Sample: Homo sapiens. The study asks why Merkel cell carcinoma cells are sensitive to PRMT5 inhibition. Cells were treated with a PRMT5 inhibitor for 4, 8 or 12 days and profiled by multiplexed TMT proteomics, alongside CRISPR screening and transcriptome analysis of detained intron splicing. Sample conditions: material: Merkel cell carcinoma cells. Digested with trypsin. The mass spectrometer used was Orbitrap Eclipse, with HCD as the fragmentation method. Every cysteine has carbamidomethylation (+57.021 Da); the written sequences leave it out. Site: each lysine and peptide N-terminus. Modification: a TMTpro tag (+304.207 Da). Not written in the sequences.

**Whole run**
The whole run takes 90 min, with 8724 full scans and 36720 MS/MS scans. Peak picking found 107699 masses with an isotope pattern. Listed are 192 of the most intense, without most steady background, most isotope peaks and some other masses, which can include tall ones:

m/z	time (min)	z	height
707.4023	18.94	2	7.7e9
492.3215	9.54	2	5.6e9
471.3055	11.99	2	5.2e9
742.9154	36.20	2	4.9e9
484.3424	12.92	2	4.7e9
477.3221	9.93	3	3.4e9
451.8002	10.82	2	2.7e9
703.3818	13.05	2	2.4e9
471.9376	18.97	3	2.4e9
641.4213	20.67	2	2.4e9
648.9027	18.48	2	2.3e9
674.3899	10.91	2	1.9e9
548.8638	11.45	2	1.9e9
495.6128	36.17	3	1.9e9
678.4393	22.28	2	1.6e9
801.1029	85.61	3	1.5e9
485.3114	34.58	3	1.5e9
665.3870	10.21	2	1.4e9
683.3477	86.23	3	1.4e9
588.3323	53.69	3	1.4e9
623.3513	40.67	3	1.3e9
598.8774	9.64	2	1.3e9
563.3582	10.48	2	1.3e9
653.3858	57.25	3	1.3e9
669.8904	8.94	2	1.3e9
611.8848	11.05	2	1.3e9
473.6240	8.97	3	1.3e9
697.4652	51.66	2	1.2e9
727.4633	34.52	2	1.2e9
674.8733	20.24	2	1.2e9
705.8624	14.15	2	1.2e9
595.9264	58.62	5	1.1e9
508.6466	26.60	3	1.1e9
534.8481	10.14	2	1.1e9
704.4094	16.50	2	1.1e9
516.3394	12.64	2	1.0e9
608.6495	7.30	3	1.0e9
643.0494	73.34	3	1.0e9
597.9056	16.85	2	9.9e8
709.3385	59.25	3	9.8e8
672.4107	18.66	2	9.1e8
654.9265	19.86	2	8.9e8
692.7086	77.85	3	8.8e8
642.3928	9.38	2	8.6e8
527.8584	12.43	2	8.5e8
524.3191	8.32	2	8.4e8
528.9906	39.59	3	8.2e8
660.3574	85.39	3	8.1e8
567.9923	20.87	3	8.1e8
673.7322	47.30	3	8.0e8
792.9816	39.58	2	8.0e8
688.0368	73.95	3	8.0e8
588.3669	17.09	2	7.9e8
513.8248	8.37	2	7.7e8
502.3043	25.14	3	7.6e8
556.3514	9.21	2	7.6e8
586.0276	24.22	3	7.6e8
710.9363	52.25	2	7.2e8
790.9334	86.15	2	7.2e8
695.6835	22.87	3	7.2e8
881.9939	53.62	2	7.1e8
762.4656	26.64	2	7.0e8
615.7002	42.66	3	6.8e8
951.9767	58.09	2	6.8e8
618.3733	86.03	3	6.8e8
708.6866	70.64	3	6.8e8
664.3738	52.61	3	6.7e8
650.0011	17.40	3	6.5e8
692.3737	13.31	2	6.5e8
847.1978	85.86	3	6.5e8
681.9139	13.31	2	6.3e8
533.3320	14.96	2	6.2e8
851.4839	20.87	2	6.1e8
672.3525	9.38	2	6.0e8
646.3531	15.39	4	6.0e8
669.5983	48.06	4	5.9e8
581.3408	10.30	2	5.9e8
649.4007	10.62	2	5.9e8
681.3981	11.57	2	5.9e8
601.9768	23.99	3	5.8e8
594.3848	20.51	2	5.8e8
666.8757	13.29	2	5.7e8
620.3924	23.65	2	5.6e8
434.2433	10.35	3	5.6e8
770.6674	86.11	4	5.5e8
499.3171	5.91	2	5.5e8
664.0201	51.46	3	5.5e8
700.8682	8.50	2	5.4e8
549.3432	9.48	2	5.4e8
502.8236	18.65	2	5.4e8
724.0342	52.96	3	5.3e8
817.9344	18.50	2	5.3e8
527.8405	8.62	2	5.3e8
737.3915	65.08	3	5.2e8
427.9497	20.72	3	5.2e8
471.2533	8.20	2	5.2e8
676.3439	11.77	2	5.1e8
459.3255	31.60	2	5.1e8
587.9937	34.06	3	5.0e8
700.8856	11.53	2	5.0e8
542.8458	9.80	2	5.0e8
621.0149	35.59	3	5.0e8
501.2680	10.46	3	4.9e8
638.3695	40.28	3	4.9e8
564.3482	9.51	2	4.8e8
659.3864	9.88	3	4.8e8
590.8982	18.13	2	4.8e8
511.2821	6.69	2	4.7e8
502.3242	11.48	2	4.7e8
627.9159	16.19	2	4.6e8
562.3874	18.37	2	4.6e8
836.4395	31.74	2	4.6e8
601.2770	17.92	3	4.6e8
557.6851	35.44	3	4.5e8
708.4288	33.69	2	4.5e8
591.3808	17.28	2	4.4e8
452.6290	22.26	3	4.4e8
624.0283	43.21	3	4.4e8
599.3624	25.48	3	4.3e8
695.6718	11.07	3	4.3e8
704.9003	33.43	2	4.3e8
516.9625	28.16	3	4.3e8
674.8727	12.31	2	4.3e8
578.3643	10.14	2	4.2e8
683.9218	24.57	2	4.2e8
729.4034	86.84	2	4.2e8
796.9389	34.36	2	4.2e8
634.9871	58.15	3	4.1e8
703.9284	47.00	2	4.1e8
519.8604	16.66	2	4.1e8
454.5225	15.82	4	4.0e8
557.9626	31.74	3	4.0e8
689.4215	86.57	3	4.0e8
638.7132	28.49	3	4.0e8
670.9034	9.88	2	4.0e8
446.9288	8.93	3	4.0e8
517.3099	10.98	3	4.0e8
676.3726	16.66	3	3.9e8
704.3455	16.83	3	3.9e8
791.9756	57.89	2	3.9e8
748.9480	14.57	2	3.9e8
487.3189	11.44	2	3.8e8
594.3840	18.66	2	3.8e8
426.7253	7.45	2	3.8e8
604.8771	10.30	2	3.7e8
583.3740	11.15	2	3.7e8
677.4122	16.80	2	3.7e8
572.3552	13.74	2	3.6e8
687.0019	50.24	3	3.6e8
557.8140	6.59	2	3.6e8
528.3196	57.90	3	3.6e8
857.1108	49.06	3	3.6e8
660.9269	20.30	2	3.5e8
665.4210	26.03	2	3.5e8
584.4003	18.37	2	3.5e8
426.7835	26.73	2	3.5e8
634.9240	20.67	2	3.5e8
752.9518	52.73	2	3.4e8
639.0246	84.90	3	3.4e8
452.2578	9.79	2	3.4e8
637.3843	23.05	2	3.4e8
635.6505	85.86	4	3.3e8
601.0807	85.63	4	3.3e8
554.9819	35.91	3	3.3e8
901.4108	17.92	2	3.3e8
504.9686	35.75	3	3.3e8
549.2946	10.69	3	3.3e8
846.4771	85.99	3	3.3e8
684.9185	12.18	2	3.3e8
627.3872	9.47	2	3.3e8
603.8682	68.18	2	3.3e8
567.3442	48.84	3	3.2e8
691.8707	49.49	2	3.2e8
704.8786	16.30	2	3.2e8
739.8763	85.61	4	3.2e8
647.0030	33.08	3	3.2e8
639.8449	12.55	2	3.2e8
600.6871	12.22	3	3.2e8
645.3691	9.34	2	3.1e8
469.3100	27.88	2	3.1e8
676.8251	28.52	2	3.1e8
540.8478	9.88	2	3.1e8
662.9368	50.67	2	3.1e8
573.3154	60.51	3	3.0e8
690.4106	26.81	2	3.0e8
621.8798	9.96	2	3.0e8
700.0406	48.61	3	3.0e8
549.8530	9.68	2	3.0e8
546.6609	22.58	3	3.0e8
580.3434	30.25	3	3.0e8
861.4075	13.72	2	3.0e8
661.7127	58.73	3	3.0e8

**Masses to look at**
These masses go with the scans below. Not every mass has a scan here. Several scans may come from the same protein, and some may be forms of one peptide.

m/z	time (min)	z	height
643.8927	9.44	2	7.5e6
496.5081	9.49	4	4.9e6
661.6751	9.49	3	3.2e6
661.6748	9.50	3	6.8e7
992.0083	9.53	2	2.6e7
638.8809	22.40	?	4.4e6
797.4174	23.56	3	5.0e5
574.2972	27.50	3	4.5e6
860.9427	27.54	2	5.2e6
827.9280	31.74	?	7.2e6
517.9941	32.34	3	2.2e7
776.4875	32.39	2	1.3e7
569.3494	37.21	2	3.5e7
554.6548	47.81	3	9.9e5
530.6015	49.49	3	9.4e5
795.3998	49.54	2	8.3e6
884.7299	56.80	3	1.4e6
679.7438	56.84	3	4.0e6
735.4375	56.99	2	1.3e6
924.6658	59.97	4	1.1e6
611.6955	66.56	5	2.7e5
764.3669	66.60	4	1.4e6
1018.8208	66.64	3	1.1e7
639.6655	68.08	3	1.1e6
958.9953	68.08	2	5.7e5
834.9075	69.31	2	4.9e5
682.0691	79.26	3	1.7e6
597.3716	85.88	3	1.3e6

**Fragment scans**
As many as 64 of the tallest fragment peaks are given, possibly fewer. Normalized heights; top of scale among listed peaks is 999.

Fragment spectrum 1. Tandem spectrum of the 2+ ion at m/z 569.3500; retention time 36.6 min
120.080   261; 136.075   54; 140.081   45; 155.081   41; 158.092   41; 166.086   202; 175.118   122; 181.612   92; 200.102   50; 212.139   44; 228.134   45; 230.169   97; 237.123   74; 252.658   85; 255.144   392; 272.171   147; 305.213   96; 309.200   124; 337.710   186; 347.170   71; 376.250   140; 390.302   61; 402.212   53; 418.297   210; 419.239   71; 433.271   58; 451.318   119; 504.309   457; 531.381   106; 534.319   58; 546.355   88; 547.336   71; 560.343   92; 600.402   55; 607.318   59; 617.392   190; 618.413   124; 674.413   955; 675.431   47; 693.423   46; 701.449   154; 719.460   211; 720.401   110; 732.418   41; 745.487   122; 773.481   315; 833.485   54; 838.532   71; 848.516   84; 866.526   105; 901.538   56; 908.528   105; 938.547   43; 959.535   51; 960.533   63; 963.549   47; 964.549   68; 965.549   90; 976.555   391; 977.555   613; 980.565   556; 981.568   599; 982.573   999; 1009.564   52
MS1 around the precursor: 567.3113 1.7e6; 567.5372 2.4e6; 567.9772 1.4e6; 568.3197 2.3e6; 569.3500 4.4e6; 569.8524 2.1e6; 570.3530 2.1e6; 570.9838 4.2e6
ID: LLSTFPR
Probability correct: 99%
Runners-up: none in contention
Protein: FAS-associated factor 1 (FAF1, Q9UNN5)
Ions assigned: imm F = 120.08 | y1-NH3+ = 158.09 | y1+ = 175.12 | y2-NH3+ = 255.14 | y2+ = 272.17 | tag ion = 305.21 | a1+ = 390.30 | y3-NH3+ = 402.21 | b1+ = 418.30 | y3+ = 419.24 | b2+ = 531.38 | precursor-H2O++ = 560.34 | b3-H2O+ = 600.40 | y5+ = 607.32 | b3+ = 618.41 | b4-H2O+ = 701.45 | b4+ = 719.46 | y6+ = 720.40 | a5+ = 838.53 | b5-H2O+ = 848.52 | b5+ = 866.53

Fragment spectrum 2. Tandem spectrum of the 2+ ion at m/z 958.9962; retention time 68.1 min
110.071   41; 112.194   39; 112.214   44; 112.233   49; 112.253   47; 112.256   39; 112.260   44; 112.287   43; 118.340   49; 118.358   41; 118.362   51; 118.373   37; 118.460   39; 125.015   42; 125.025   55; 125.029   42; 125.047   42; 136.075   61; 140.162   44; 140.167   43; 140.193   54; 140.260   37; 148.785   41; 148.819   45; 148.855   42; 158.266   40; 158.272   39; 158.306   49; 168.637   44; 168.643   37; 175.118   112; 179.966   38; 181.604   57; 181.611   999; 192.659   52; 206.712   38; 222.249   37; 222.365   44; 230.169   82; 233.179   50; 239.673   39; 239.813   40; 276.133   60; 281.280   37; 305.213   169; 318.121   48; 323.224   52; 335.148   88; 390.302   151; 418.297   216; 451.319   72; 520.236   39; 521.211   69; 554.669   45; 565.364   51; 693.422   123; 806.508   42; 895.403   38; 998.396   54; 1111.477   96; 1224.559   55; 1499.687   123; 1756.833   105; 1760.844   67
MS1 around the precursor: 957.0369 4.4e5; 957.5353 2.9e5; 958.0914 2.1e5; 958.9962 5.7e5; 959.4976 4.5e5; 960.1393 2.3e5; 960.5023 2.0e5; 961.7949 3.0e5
ID: IFQILYANEGECR
Probability correct: 99%
Runners-up: none in contention
Protein: Rho-associated protein kinase 1 (ROCK1, Q13464)
Ions assigned: imm Y = 136.08 | y1+ = 175.12 | tag ion = 305.21 | y2-NH3+ = 318.12 | y2+ = 335.15 | a1+ = 390.30 | b1+ = 418.30 | y4+ = 521.21 | b2+ = 565.36 | b3+ = 693.42 | b4+ = 806.51 | y8+ = 998.40 | y9+ = 1111.48 | y10+ = 1224.56 | y12+ = 1499.69

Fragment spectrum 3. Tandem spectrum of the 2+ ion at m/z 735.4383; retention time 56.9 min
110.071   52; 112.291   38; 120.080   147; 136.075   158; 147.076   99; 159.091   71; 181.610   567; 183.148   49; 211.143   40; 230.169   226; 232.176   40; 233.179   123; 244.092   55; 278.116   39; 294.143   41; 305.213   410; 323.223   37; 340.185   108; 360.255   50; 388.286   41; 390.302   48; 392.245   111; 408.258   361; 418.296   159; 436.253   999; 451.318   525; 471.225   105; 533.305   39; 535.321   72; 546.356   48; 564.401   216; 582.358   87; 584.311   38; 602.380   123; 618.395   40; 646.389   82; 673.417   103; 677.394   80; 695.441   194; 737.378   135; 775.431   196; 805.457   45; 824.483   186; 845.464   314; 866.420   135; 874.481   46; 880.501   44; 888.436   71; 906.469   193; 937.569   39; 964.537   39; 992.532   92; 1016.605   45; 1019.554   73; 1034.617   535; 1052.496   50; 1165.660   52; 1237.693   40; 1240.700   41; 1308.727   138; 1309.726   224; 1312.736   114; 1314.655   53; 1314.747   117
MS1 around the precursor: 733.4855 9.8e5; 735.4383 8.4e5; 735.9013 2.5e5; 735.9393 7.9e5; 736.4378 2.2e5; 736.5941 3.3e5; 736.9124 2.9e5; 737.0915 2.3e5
ID: MPLEMLK
Probability correct: 99%
Runners-up: none in contention
Protein: Polyphosphoinositide phosphatase (FIG4, Q92562)
Ions assigned: internal PL-CO = 183.15 | internal PL = 211.14 | tag ion = 305.21 | internal PLE = 340.19 | a1+ = 408.26 | b1+ = 436.25 | y1+ = 451.32 | internal PLEM = 471.23 | b2+ = 533.31 | y2+ = 564.40 | internal PLEML = 584.31 | a3+ = 618.40 | b3+ = 646.39 | y3+ = 695.44 | b4+ = 775.43 | y4+ = 824.48 | b5+ = 906.47 | y5+ = 937.57 | y6-H2O+ = 1016.61 | b6+ = 1019.55 | y6+ = 1034.62

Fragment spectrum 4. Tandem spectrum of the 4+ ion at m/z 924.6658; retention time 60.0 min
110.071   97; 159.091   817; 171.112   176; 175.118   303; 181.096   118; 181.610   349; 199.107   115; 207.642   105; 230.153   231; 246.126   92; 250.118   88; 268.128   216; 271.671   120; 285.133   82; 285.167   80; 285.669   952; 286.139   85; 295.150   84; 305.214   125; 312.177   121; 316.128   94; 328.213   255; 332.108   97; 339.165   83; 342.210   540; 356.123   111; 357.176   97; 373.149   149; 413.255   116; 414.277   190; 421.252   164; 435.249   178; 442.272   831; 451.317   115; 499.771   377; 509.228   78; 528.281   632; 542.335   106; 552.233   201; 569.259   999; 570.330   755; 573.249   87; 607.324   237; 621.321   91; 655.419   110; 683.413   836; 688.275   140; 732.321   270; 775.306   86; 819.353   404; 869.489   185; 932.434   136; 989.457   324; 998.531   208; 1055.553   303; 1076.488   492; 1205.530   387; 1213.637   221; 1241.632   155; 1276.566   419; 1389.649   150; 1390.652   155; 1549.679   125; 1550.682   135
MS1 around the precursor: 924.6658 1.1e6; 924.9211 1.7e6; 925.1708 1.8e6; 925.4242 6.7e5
ID: HQLWEGWPTSATDDSMCLAESGLSYPCHR
Probability correct: 99%
Runners-up: none in contention
Protein: FAS-associated factor 1 (FAF1, Q9UNN5)
Ions assigned: imm H = 110.07 | imm W = 159.09 | internal GL = 171.11 | y1+ = 175.12 | internal PT-H2O = 181.10 | internal PT = 199.11 | internal PTS-H2O = 268.13 | y4++ = 285.13 | b2++ = 285.67 | internal PTS = 286.14 | y2-NH3+ = 295.15 | tag ion = 305.21 | y2+ = 312.18 | internal WE = 316.13 | internal TDD = 332.11 | b3++ = 342.21 | internal PTSA = 357.18 | internal WEG = 373.15 | a1+ = 414.28 | b4++ = 435.25 | b1+ = 442.27 | b5++ = 499.77 | b6++ = 528.28 | a2+ = 542.34 | y4-NH3+ = 552.23 | y4+ = 569.26 | b2+ = 570.33 | internal PTSATD = 573.25 | b7++ = 621.32 | a3+ = 655.42 | b3+ = 683.41 | y5+ = 732.32 | y6+ = 819.35 | b4+ = 869.49 | y7+ = 932.43 | y8+ = 989.46 | b5+ = 998.53 | b6+ = 1055.55 | y9+ = 1076.49 | y10+ = 1205.53 | a7+ = 1213.64 | b7+ = 1241.63 | y11+ = 1276.57 | y12+ = 1389.65 | y12+ iso1 = 1390.65 | y13+ = 1549.68 | y13+ iso1 = 1550.68

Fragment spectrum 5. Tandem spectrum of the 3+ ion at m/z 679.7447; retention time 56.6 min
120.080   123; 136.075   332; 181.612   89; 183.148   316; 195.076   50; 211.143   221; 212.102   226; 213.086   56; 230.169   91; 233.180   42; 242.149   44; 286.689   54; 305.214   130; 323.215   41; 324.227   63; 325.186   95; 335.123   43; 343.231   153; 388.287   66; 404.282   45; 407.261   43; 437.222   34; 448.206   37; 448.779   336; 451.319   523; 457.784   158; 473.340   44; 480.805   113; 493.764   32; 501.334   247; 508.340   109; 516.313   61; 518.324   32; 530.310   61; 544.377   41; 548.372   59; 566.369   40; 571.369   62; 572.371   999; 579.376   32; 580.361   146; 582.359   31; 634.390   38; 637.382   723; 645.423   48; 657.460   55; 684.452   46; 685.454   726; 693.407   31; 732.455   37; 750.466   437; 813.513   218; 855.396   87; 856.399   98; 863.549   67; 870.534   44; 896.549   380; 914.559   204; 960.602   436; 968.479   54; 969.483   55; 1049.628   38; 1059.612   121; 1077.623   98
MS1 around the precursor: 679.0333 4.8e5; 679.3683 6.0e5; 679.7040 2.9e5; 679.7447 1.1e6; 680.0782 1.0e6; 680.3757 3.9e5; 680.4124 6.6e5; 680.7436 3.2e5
ID: PVAIQTYPILGEK
Probability correct: 99%
Runners-up: none in contention
Protein: U3 small nucleolar RNA-associated protein 15 homolog (UTP15, Q8TED0)
Ions assigned: imm Y = 136.08 | internal PI-CO = 183.15 | internal PI = 211.14 | internal IQ = 242.15 | tag ion = 305.21 | internal PIL = 324.23 | y1+ = 451.32 | a2+ = 473.34 | y6++ = 480.81 | b2+ = 501.33 | a3+ = 544.38 | b3+ = 572.37 | y2+ = 580.36 | y3+ = 637.38 | a4+ = 657.46 | b4+ = 685.45 | y4-H2O+ = 732.46 | y4+ = 750.47 | b5+ = 813.51 | y5+ = 863.55 | b6-H2O+ = 896.55 | b6+ = 914.56 | y6+ = 960.60 | a7+ = 1049.63 | b7-H2O+ = 1059.61 | b7+ = 1077.62

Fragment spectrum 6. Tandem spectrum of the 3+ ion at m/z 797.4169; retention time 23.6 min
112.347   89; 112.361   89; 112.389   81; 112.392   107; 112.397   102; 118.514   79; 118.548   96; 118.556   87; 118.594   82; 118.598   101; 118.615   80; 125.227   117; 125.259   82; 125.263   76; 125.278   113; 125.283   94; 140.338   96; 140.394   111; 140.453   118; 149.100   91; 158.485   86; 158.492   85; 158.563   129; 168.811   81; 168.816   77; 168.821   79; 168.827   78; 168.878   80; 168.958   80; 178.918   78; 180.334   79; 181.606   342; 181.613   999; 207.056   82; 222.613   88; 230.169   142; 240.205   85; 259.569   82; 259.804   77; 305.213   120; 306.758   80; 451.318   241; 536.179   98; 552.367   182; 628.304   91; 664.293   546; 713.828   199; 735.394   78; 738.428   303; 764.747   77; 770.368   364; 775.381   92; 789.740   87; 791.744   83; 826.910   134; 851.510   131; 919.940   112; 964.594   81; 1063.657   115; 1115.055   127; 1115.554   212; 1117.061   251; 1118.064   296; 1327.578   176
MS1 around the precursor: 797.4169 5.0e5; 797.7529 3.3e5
ID: NGCRPYCDVLIGETK
Probability correct: 90%
Runners-up: none in contention
Protein: Auxilin (DNAJC6, O75061)
Ions assigned: tag ion = 305.21 | y1+ = 451.32 | internal PYCD = 536.18 | y2+ = 552.37 | b8++ = 664.29 | b9++ = 713.83 | y4+ = 738.43 | b10++ = 770.37 | b4-NH3+ = 775.38 | precursor-NH3+++ = 791.74 | b11++ = 826.91 | y5+ = 851.51 | b13++ = 919.94 | y6+ = 964.59 | y7+ = 1063.66 | b8+ = 1327.58

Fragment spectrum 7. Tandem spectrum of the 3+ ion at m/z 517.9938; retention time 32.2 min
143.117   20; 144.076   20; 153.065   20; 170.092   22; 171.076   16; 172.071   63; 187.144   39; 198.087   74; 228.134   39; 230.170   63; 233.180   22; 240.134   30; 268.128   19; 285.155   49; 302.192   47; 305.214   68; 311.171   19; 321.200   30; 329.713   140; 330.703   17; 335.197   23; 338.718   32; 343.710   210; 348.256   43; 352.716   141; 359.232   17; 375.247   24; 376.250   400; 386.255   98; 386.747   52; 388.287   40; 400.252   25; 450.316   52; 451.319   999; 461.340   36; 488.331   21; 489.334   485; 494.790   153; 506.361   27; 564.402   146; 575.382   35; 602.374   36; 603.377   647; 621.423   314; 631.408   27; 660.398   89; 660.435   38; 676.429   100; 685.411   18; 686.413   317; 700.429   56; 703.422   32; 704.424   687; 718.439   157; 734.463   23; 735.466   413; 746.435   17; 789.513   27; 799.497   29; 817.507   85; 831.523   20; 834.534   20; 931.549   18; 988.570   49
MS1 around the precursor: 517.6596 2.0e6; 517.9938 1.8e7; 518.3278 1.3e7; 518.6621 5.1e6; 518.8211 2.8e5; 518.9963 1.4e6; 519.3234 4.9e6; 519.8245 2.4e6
ID: AINTLNGLK
Probability correct: 99%
Runners-up: none in contention
Protein: ELAV-like protein 3 (ELAVL3, Q14576)
Ions assigned: internal NG-CO = 144.08 | internal NG = 172.07 | internal IN = 228.13 | internal LNG = 285.16 | tag ion = 305.21 | a1+ = 348.26 | b1+ = 376.25 | y1+ = 451.32 | a2+ = 461.34 | b2+ = 489.33 | y2+ = 564.40 | a3+ = 575.38 | b3+ = 603.38 | y3+ = 621.42 | a4+ = 676.43 | b4-H2O+ = 686.41 | b4+ = 704.42 | y4-NH3+ = 718.44 | y4+ = 735.47 | a5+ = 789.51 | b5-H2O+ = 799.50 | b5+ = 817.51 | y5-NH3+ = 831.52 | b6+ = 931.55 | b7+ = 988.57

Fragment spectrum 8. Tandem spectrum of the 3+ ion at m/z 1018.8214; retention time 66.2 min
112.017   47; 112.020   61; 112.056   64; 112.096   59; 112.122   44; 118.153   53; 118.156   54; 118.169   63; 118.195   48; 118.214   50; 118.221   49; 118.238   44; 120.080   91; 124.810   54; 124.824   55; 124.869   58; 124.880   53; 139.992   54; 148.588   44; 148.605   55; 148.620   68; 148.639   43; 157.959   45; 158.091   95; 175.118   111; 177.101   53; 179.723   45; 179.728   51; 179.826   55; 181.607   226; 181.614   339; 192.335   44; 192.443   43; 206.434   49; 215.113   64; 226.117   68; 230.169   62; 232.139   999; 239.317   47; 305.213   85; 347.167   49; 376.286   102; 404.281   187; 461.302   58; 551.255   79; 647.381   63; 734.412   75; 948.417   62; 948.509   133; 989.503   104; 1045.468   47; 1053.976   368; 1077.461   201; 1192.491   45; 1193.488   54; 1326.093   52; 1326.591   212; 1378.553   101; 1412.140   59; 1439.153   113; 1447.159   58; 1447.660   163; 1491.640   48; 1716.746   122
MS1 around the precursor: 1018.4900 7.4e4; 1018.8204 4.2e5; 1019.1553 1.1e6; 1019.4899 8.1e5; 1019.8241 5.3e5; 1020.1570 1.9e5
ID: VGWSVDFSRPQLGEDEFSYGFDGR
Probability correct: 99%
Runners-up: none in contention
Protein: Heterogeneous nuclear ribonucleoprotein U-like protein 2 (HNRNPUL2, Q1KMD3)
Ions assigned: imm F = 120.08 | y1-NH3+ = 158.09 | y1+ = 175.12 | y2-NH3+ = 215.11 | internal PQ = 226.12 | y2+ = 232.14 | tag ion = 305.21 | y3+ = 347.17 | a1+ = 376.29 | b1+ = 404.28 | b2+ = 461.30 | y5+ = 551.26 | b3+ = 647.38 | b4+ = 734.41 | y8+ = 948.42 | b6+ = 948.51 | b15++ = 989.50 | y18-NH3++ = 1045.47 | y18++ = 1053.98 | y9+ = 1077.46 | y10+ = 1192.49 | y10+ iso1 = 1193.49 | y23++ = 1326.09 | y12+ = 1378.55 | y13+ = 1491.64 | y15+ = 1716.75

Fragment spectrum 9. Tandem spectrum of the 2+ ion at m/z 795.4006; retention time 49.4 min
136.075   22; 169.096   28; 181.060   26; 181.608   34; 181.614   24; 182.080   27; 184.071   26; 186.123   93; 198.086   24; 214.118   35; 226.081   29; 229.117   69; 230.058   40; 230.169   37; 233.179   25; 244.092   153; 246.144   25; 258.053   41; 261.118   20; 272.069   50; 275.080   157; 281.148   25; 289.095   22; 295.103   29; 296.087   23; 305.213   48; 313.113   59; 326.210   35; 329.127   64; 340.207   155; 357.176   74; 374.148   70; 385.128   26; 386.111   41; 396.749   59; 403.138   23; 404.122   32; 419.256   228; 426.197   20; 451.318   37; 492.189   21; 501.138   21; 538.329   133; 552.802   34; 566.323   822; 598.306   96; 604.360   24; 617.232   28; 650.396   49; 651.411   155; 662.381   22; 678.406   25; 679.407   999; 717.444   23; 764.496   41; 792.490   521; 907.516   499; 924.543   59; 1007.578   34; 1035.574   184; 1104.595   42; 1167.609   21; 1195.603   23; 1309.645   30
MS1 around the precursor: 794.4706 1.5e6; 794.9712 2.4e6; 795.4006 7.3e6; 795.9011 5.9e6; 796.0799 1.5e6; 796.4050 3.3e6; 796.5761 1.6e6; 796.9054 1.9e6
ID: NFILDQCNVY
Probability correct: 99%
Runners-up: none in contention
Protein: Heterogeneous nuclear ribonucleoprotein U-like protein 2 (HNRNPUL2, Q1KMD3)
Ions assigned: imm Y = 136.08 | y1+ = 182.08 | internal NV-CO = 186.12 | internal NV = 214.12 | internal LD = 229.12 | internal DQ = 244.09 | internal CN = 275.08 | y2+ = 281.15 | internal QC = 289.10 | tag ion = 305.21 | internal LDQ = 357.18 | internal CNV = 374.15 | internal QCN = 403.14 | internal DQC = 404.12 | b1+ = 419.26 | a2+ = 538.33 | b2+ = 566.32 | a3+ = 651.41 | b3-NH3+ = 662.38 | b3+ = 679.41 | a4+ = 764.50 | b4+ = 792.49 | b5+ = 907.52 | a6+ = 1007.58 | b6+ = 1035.57 | a7+ = 1167.61 | b7+ = 1195.60 | b8+ = 1309.65

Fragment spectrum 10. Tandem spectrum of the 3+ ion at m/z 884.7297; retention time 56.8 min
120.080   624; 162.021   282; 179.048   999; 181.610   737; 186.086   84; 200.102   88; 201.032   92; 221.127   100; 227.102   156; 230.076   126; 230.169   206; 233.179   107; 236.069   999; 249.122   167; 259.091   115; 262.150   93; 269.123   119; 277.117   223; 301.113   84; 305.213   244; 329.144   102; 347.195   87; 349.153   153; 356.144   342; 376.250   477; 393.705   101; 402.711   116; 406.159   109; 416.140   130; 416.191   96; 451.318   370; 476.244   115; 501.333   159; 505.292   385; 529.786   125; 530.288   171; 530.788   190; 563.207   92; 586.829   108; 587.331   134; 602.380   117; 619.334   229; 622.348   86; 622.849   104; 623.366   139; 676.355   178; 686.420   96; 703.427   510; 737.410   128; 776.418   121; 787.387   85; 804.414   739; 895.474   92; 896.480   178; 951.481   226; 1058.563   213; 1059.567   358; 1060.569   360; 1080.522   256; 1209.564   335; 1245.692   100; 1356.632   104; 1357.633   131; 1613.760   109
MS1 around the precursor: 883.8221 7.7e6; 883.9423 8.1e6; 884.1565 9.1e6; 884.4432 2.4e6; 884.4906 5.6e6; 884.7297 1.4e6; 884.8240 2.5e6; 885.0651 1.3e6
ID: AENGQFEEFGQTFGENDVIGC
Probability correct: 99%
Runners-up: none in contention
Protein: Heterogeneous nuclear ribonucleoprotein U-like protein 2 (HNRNPUL2, Q1KMD3)
Ions assigned: imm F = 120.08 | y1+ = 179.05 | internal GQ = 186.09 | internal TF-CO = 221.13 | internal ND = 230.08 | y2+ = 236.07 | internal TF = 249.12 | internal EE = 259.09 | internal FE = 277.12 | internal ENG = 301.11 | tag ion = 305.21 | internal NDV = 329.14 | y3+ = 349.15 | b1+ = 376.25 | internal FEE = 406.16 | internal GEND = 416.14 | b2+ = 505.29 | b3+ = 619.33 | b4+ = 676.36 | a5+ = 776.42 | b5-NH3+ = 787.39 | b5+ = 804.41 | b6+ = 951.48 | b7+ = 1080.52 | b8+ = 1209.56 | b9+ = 1356.63 | b9+ iso1 = 1357.63

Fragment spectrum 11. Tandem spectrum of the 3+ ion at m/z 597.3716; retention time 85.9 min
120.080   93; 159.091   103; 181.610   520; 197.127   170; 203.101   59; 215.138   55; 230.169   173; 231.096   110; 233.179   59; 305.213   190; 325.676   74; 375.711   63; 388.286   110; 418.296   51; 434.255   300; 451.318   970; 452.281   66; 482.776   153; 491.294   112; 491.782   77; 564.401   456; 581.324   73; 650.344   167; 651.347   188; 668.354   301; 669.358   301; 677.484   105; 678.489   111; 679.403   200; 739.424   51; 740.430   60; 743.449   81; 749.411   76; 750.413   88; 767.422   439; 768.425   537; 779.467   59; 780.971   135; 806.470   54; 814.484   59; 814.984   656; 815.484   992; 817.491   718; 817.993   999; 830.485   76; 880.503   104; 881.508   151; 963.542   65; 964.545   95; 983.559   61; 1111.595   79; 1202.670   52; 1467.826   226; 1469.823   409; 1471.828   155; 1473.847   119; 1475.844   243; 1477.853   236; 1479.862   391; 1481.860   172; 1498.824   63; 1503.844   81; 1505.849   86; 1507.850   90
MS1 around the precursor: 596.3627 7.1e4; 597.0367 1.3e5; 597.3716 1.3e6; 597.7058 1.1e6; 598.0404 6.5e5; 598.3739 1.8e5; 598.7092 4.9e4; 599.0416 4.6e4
ID: no peptide assigned

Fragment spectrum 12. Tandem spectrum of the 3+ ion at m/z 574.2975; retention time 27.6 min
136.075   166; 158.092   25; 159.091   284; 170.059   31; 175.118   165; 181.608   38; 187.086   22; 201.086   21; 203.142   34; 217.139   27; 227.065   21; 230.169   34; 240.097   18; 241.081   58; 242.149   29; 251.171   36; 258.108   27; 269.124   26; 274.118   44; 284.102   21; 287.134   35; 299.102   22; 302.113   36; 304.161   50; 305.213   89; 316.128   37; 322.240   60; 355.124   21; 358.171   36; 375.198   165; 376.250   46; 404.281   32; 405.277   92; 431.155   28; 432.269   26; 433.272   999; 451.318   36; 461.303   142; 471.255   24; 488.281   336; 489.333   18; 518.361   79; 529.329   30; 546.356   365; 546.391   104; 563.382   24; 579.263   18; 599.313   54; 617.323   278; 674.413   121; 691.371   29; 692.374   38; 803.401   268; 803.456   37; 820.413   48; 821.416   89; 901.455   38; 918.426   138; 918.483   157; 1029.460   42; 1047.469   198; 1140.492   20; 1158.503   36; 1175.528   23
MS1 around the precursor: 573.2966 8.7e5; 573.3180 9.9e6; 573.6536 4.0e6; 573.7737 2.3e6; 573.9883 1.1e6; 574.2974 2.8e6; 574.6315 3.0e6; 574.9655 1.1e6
ID: QIQEDWELAER
Probability correct: 99%
Runners-up: none in contention
Protein: Rab5 GDP/GTP exchange factor (RABGEF1, Q9UJ41)
Ions assigned: y1-NH3+ = 158.09 | imm W = 159.09 | y1+ = 175.12 | internal AE = 201.09 | internal QE-H2O = 240.10 | internal IQ = 242.15 | internal QE = 258.11 | internal DW-CO = 274.12 | y2-NH3+ = 287.13 | internal DW = 302.11 | y2+ = 304.16 | tag ion = 305.21 | internal WE = 316.13 | y3-NH3+ = 358.17 | y3+ = 375.20 | a1+ = 405.28 | internal EDW = 431.16 | b1+ = 433.27 | y4-NH3+ = 471.26 | y4+ = 488.28 | a2+ = 518.36 | b2-NH3+ = 529.33 | b2+ = 546.36 | y9-H2O++ = 579.26 | y5-H2O+ = 599.31 | y5+ = 617.32 | b3+ = 674.41 | y6+ = 803.40 | b4+ = 803.46 | b5-NH3+ = 901.46 | y7+ = 918.43 | b5+ = 918.48 | y8-H2O+ = 1029.46 | y8+ = 1047.47 | y9-NH3+ = 1158.50 | y9+ = 1175.53

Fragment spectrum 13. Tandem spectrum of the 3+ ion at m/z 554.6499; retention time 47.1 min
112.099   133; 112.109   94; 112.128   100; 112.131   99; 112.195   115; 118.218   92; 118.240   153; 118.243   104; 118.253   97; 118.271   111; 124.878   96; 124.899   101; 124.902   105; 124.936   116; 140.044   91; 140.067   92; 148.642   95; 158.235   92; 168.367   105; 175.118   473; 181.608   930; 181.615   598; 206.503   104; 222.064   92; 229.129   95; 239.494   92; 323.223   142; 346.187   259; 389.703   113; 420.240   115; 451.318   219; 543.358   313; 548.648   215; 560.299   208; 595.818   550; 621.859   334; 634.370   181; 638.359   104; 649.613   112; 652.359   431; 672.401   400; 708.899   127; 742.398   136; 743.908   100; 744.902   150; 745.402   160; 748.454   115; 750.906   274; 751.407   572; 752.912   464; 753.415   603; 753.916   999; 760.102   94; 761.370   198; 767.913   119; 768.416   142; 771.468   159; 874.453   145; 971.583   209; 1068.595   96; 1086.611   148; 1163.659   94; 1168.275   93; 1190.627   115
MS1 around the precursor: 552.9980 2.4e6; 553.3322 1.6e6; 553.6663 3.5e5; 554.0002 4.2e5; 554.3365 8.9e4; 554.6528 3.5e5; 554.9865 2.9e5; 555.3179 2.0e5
ID: DRDSLVEALLAR
Probability correct: 90%
Runners-up: none in contention
Protein: TBC1 domain family member 8 (TBC1D8, O95759)
Ions assigned: y1+ = 175.12 | y2-NH3+ = 229.13 | b3++ = 346.19 | b4++ = 389.70 | b1+ = 420.24 | y5+ = 543.36 | precursor-H2O+++ = 548.65 | b7++ = 560.30 | b8++ = 595.82 | y11++ = 621.86 | b9++ = 652.36 | y6+ = 672.40 | b10++ = 708.90 | b4-NH3+ = 761.37 | y7+ = 771.47 | b5-NH3+ = 874.45 | y9+ = 971.58 | y10-H2O+ = 1068.60 | y10+ = 1086.61 | b8+ = 1190.63

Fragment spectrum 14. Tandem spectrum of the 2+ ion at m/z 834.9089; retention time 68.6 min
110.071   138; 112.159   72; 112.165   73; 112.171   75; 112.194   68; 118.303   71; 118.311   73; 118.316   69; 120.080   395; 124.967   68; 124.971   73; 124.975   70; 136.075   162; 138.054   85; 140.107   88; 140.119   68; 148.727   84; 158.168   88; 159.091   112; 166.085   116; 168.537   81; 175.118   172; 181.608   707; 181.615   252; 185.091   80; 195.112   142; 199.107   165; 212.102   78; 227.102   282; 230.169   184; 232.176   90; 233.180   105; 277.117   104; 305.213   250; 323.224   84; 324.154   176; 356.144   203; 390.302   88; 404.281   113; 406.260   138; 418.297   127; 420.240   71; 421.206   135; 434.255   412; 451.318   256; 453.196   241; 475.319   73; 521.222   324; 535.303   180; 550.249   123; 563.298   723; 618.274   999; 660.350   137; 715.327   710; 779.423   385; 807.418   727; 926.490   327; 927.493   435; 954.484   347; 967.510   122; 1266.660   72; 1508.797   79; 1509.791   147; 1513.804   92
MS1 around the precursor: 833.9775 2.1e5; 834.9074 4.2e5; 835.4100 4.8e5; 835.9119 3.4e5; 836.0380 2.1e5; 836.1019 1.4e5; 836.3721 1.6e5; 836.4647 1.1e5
ID: EEPFFPPPEEF
Probability correct: 99%
Runners-up: none in contention
Protein: Heterogeneous nuclear ribonucleoprotein U-like protein 2 (HNRNPUL2, Q1KMD3)
Ions assigned: imm F = 120.08 | y1+ = 166.09 | internal PP = 195.11 | internal EP-CO = 199.11 | internal EP = 227.10 | y2-H2O+ = 277.12 | tag ion = 305.21 | internal PPE = 324.15 | internal PEE = 356.14 | a1+ = 406.26 | internal PPPE = 421.21 | b1+ = 434.26 | internal PPEE = 453.20 | y4+ = 521.22 | a2+ = 535.30 | internal PPPEE = 550.25 | b2+ = 563.30 | y5+ = 618.27 | b3+ = 660.35 | y6+ = 715.33 | a4+ = 779.42 | b4+ = 807.42 | a5+ = 926.49 | b5+ = 954.48

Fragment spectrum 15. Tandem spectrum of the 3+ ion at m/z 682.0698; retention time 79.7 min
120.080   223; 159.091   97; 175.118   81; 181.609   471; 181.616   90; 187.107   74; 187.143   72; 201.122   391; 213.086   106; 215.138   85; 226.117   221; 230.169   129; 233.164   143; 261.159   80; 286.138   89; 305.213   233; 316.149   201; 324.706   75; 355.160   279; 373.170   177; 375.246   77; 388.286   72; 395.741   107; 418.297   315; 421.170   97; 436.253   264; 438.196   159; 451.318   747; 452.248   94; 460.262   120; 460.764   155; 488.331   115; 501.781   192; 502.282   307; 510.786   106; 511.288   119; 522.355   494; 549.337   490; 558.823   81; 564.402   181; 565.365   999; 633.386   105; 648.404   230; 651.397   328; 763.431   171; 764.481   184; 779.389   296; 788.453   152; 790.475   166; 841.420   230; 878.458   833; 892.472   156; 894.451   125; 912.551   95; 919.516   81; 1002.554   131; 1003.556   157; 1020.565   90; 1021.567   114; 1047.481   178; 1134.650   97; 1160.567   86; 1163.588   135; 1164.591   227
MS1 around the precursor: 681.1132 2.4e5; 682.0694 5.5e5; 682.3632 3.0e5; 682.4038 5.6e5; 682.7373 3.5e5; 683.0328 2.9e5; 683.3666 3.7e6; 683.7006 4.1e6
ID: LFPQETLFLEAK
Probability correct: 99%
Runners-up: none in contention
Protein: FAS-associated factor 1 (FAF1, Q9UNN5)
Ions assigned: imm F = 120.08 | tag ion = 305.21 | internal PQE = 355.16 | b1+ = 418.30 | y1+ = 451.32 | y2+ = 522.36 | b2+ = 565.37 | y3-H2O+ = 633.39 | y3+ = 651.40 | y4+ = 764.48 | b4+ = 790.48 | b5+ = 919.52 | b6-H2O+ = 1002.55 | b6-H2O+ iso1 = 1003.56 | b6+ = 1020.57 | b6+ iso1 = 1021.57

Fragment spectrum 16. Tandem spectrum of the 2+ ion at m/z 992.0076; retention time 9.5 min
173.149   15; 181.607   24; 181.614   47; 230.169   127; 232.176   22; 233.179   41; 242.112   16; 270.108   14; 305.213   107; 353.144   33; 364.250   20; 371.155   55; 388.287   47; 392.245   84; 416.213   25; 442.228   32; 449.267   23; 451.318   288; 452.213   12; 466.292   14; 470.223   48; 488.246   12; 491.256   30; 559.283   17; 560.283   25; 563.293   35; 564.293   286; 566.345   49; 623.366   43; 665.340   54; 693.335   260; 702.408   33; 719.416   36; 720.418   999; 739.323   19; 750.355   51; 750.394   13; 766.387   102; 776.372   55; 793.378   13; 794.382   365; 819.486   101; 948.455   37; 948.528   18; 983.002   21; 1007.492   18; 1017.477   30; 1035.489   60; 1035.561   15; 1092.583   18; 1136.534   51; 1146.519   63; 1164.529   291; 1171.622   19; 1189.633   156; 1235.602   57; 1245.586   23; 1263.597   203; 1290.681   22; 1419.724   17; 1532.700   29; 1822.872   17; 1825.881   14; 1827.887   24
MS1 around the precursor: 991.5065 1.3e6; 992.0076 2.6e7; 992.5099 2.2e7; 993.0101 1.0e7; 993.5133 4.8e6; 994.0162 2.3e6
ID: SGDETPGSEVPGDK
Probability correct: 99%
Runners-up: none in contention
Protein: Heterogeneous nuclear ribonucleoprotein U-like protein 2 (HNRNPUL2, Q1KMD3)
Ions assigned: internal PGS = 242.11 | internal PGD = 270.11 | tag ion = 305.21 | a1+ = 364.25 | internal PGSE = 371.16 | b1+ = 392.25 | b2+ = 449.27 | y1+ = 451.32 | internal PGSEV = 470.22 | b3+ = 564.29 | y2+ = 566.35 | y3+ = 623.37 | a4+ = 665.34 | b4+ = 693.34 | y4-H2O+ = 702.41 | y4+ = 720.42 | a5+ = 766.39 | b5-H2O+ = 776.37 | b5+ = 794.38 | y5+ = 819.49 | b7+ = 948.46 | y6+ = 948.53 | precursor-H2O++ = 983.00 | a8+ = 1007.49 | b8-H2O+ = 1017.48 | b8+ = 1035.49 | y7+ = 1035.56 | y8+ = 1092.58 | a9+ = 1136.53 | b9-H2O+ = 1146.52 | b9+ = 1164.53 | y9-H2O+ = 1171.62 | y9+ = 1189.63 | a10+ = 1235.60 | b10-H2O+ = 1245.59 | b10+ = 1263.60 | y10+ = 1290.68 | y11+ = 1419.72 | b13+ = 1532.70

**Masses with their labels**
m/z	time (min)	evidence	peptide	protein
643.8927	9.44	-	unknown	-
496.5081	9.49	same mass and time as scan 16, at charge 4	SGDETPGSEVPGDK	HNRNPUL2
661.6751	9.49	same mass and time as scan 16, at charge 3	SGDETPGSEVPGDK	HNRNPUL2
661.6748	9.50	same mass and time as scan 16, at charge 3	SGDETPGSEVPGDK	HNRNPUL2
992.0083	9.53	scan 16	SGDETPGSEVPGDK	HNRNPUL2
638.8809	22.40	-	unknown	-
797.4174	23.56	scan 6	NGCRPYCDVLIGETK	DNAJC6
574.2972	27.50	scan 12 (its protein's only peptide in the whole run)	QIQEDWELAER	RABGEF1 (rests on one peptide)
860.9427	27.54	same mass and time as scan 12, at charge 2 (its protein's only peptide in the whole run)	QIQEDWELAER	RABGEF1 (rests on one peptide)
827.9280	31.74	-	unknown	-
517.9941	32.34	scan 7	AINTLNGLK	ELAVL3
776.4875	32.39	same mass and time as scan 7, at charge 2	AINTLNGLK	ELAVL3
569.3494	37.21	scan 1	LLSTFPR	FAF1
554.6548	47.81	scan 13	DRDSLVEALLAR	TBC1D8
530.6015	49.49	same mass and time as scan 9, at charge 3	NFILDQCNVY	HNRNPUL2
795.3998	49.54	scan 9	NFILDQCNVY	HNRNPUL2
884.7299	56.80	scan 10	AENGQFEEFGQTFGENDVIGC	HNRNPUL2
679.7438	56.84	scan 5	PVAIQTYPILGEK	UTP15
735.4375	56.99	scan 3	MPLEMLK	FIG4
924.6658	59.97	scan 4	HQLWEGWPTSATDDSMCLAESGLSYPCHR	FAF1
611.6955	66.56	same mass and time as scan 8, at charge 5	VGWSVDFSRPQLGEDEFSYGFDGR	HNRNPUL2
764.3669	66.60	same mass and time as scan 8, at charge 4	VGWSVDFSRPQLGEDEFSYGFDGR	HNRNPUL2
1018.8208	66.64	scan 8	VGWSVDFSRPQLGEDEFSYGFDGR	HNRNPUL2
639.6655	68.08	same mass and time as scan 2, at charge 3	IFQILYANEGECR	ROCK1
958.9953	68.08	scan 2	IFQILYANEGECR	ROCK1
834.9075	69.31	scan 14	EEPFFPPPEEF	HNRNPUL2
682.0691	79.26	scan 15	LFPQETLFLEAK	FAF1
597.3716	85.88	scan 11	unknown	-

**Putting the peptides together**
- Scans 1, 4 and 15: 3 peptides of FAS-associated factor 1 (FAF1, Q9UNN5). These scans cover residues 234-262, 615-621 and 638-649 of its 650 residues.
- Scans 8, 9, 10, 14 and 16: 5 peptides of Heterogeneous nuclear ribonucleoprotein U-like protein 2 (HNRNPUL2, Q1KMD3). These scans cover residues 161-174, 316-339, 343-363, 418-428 and 532-541 of its 747 residues.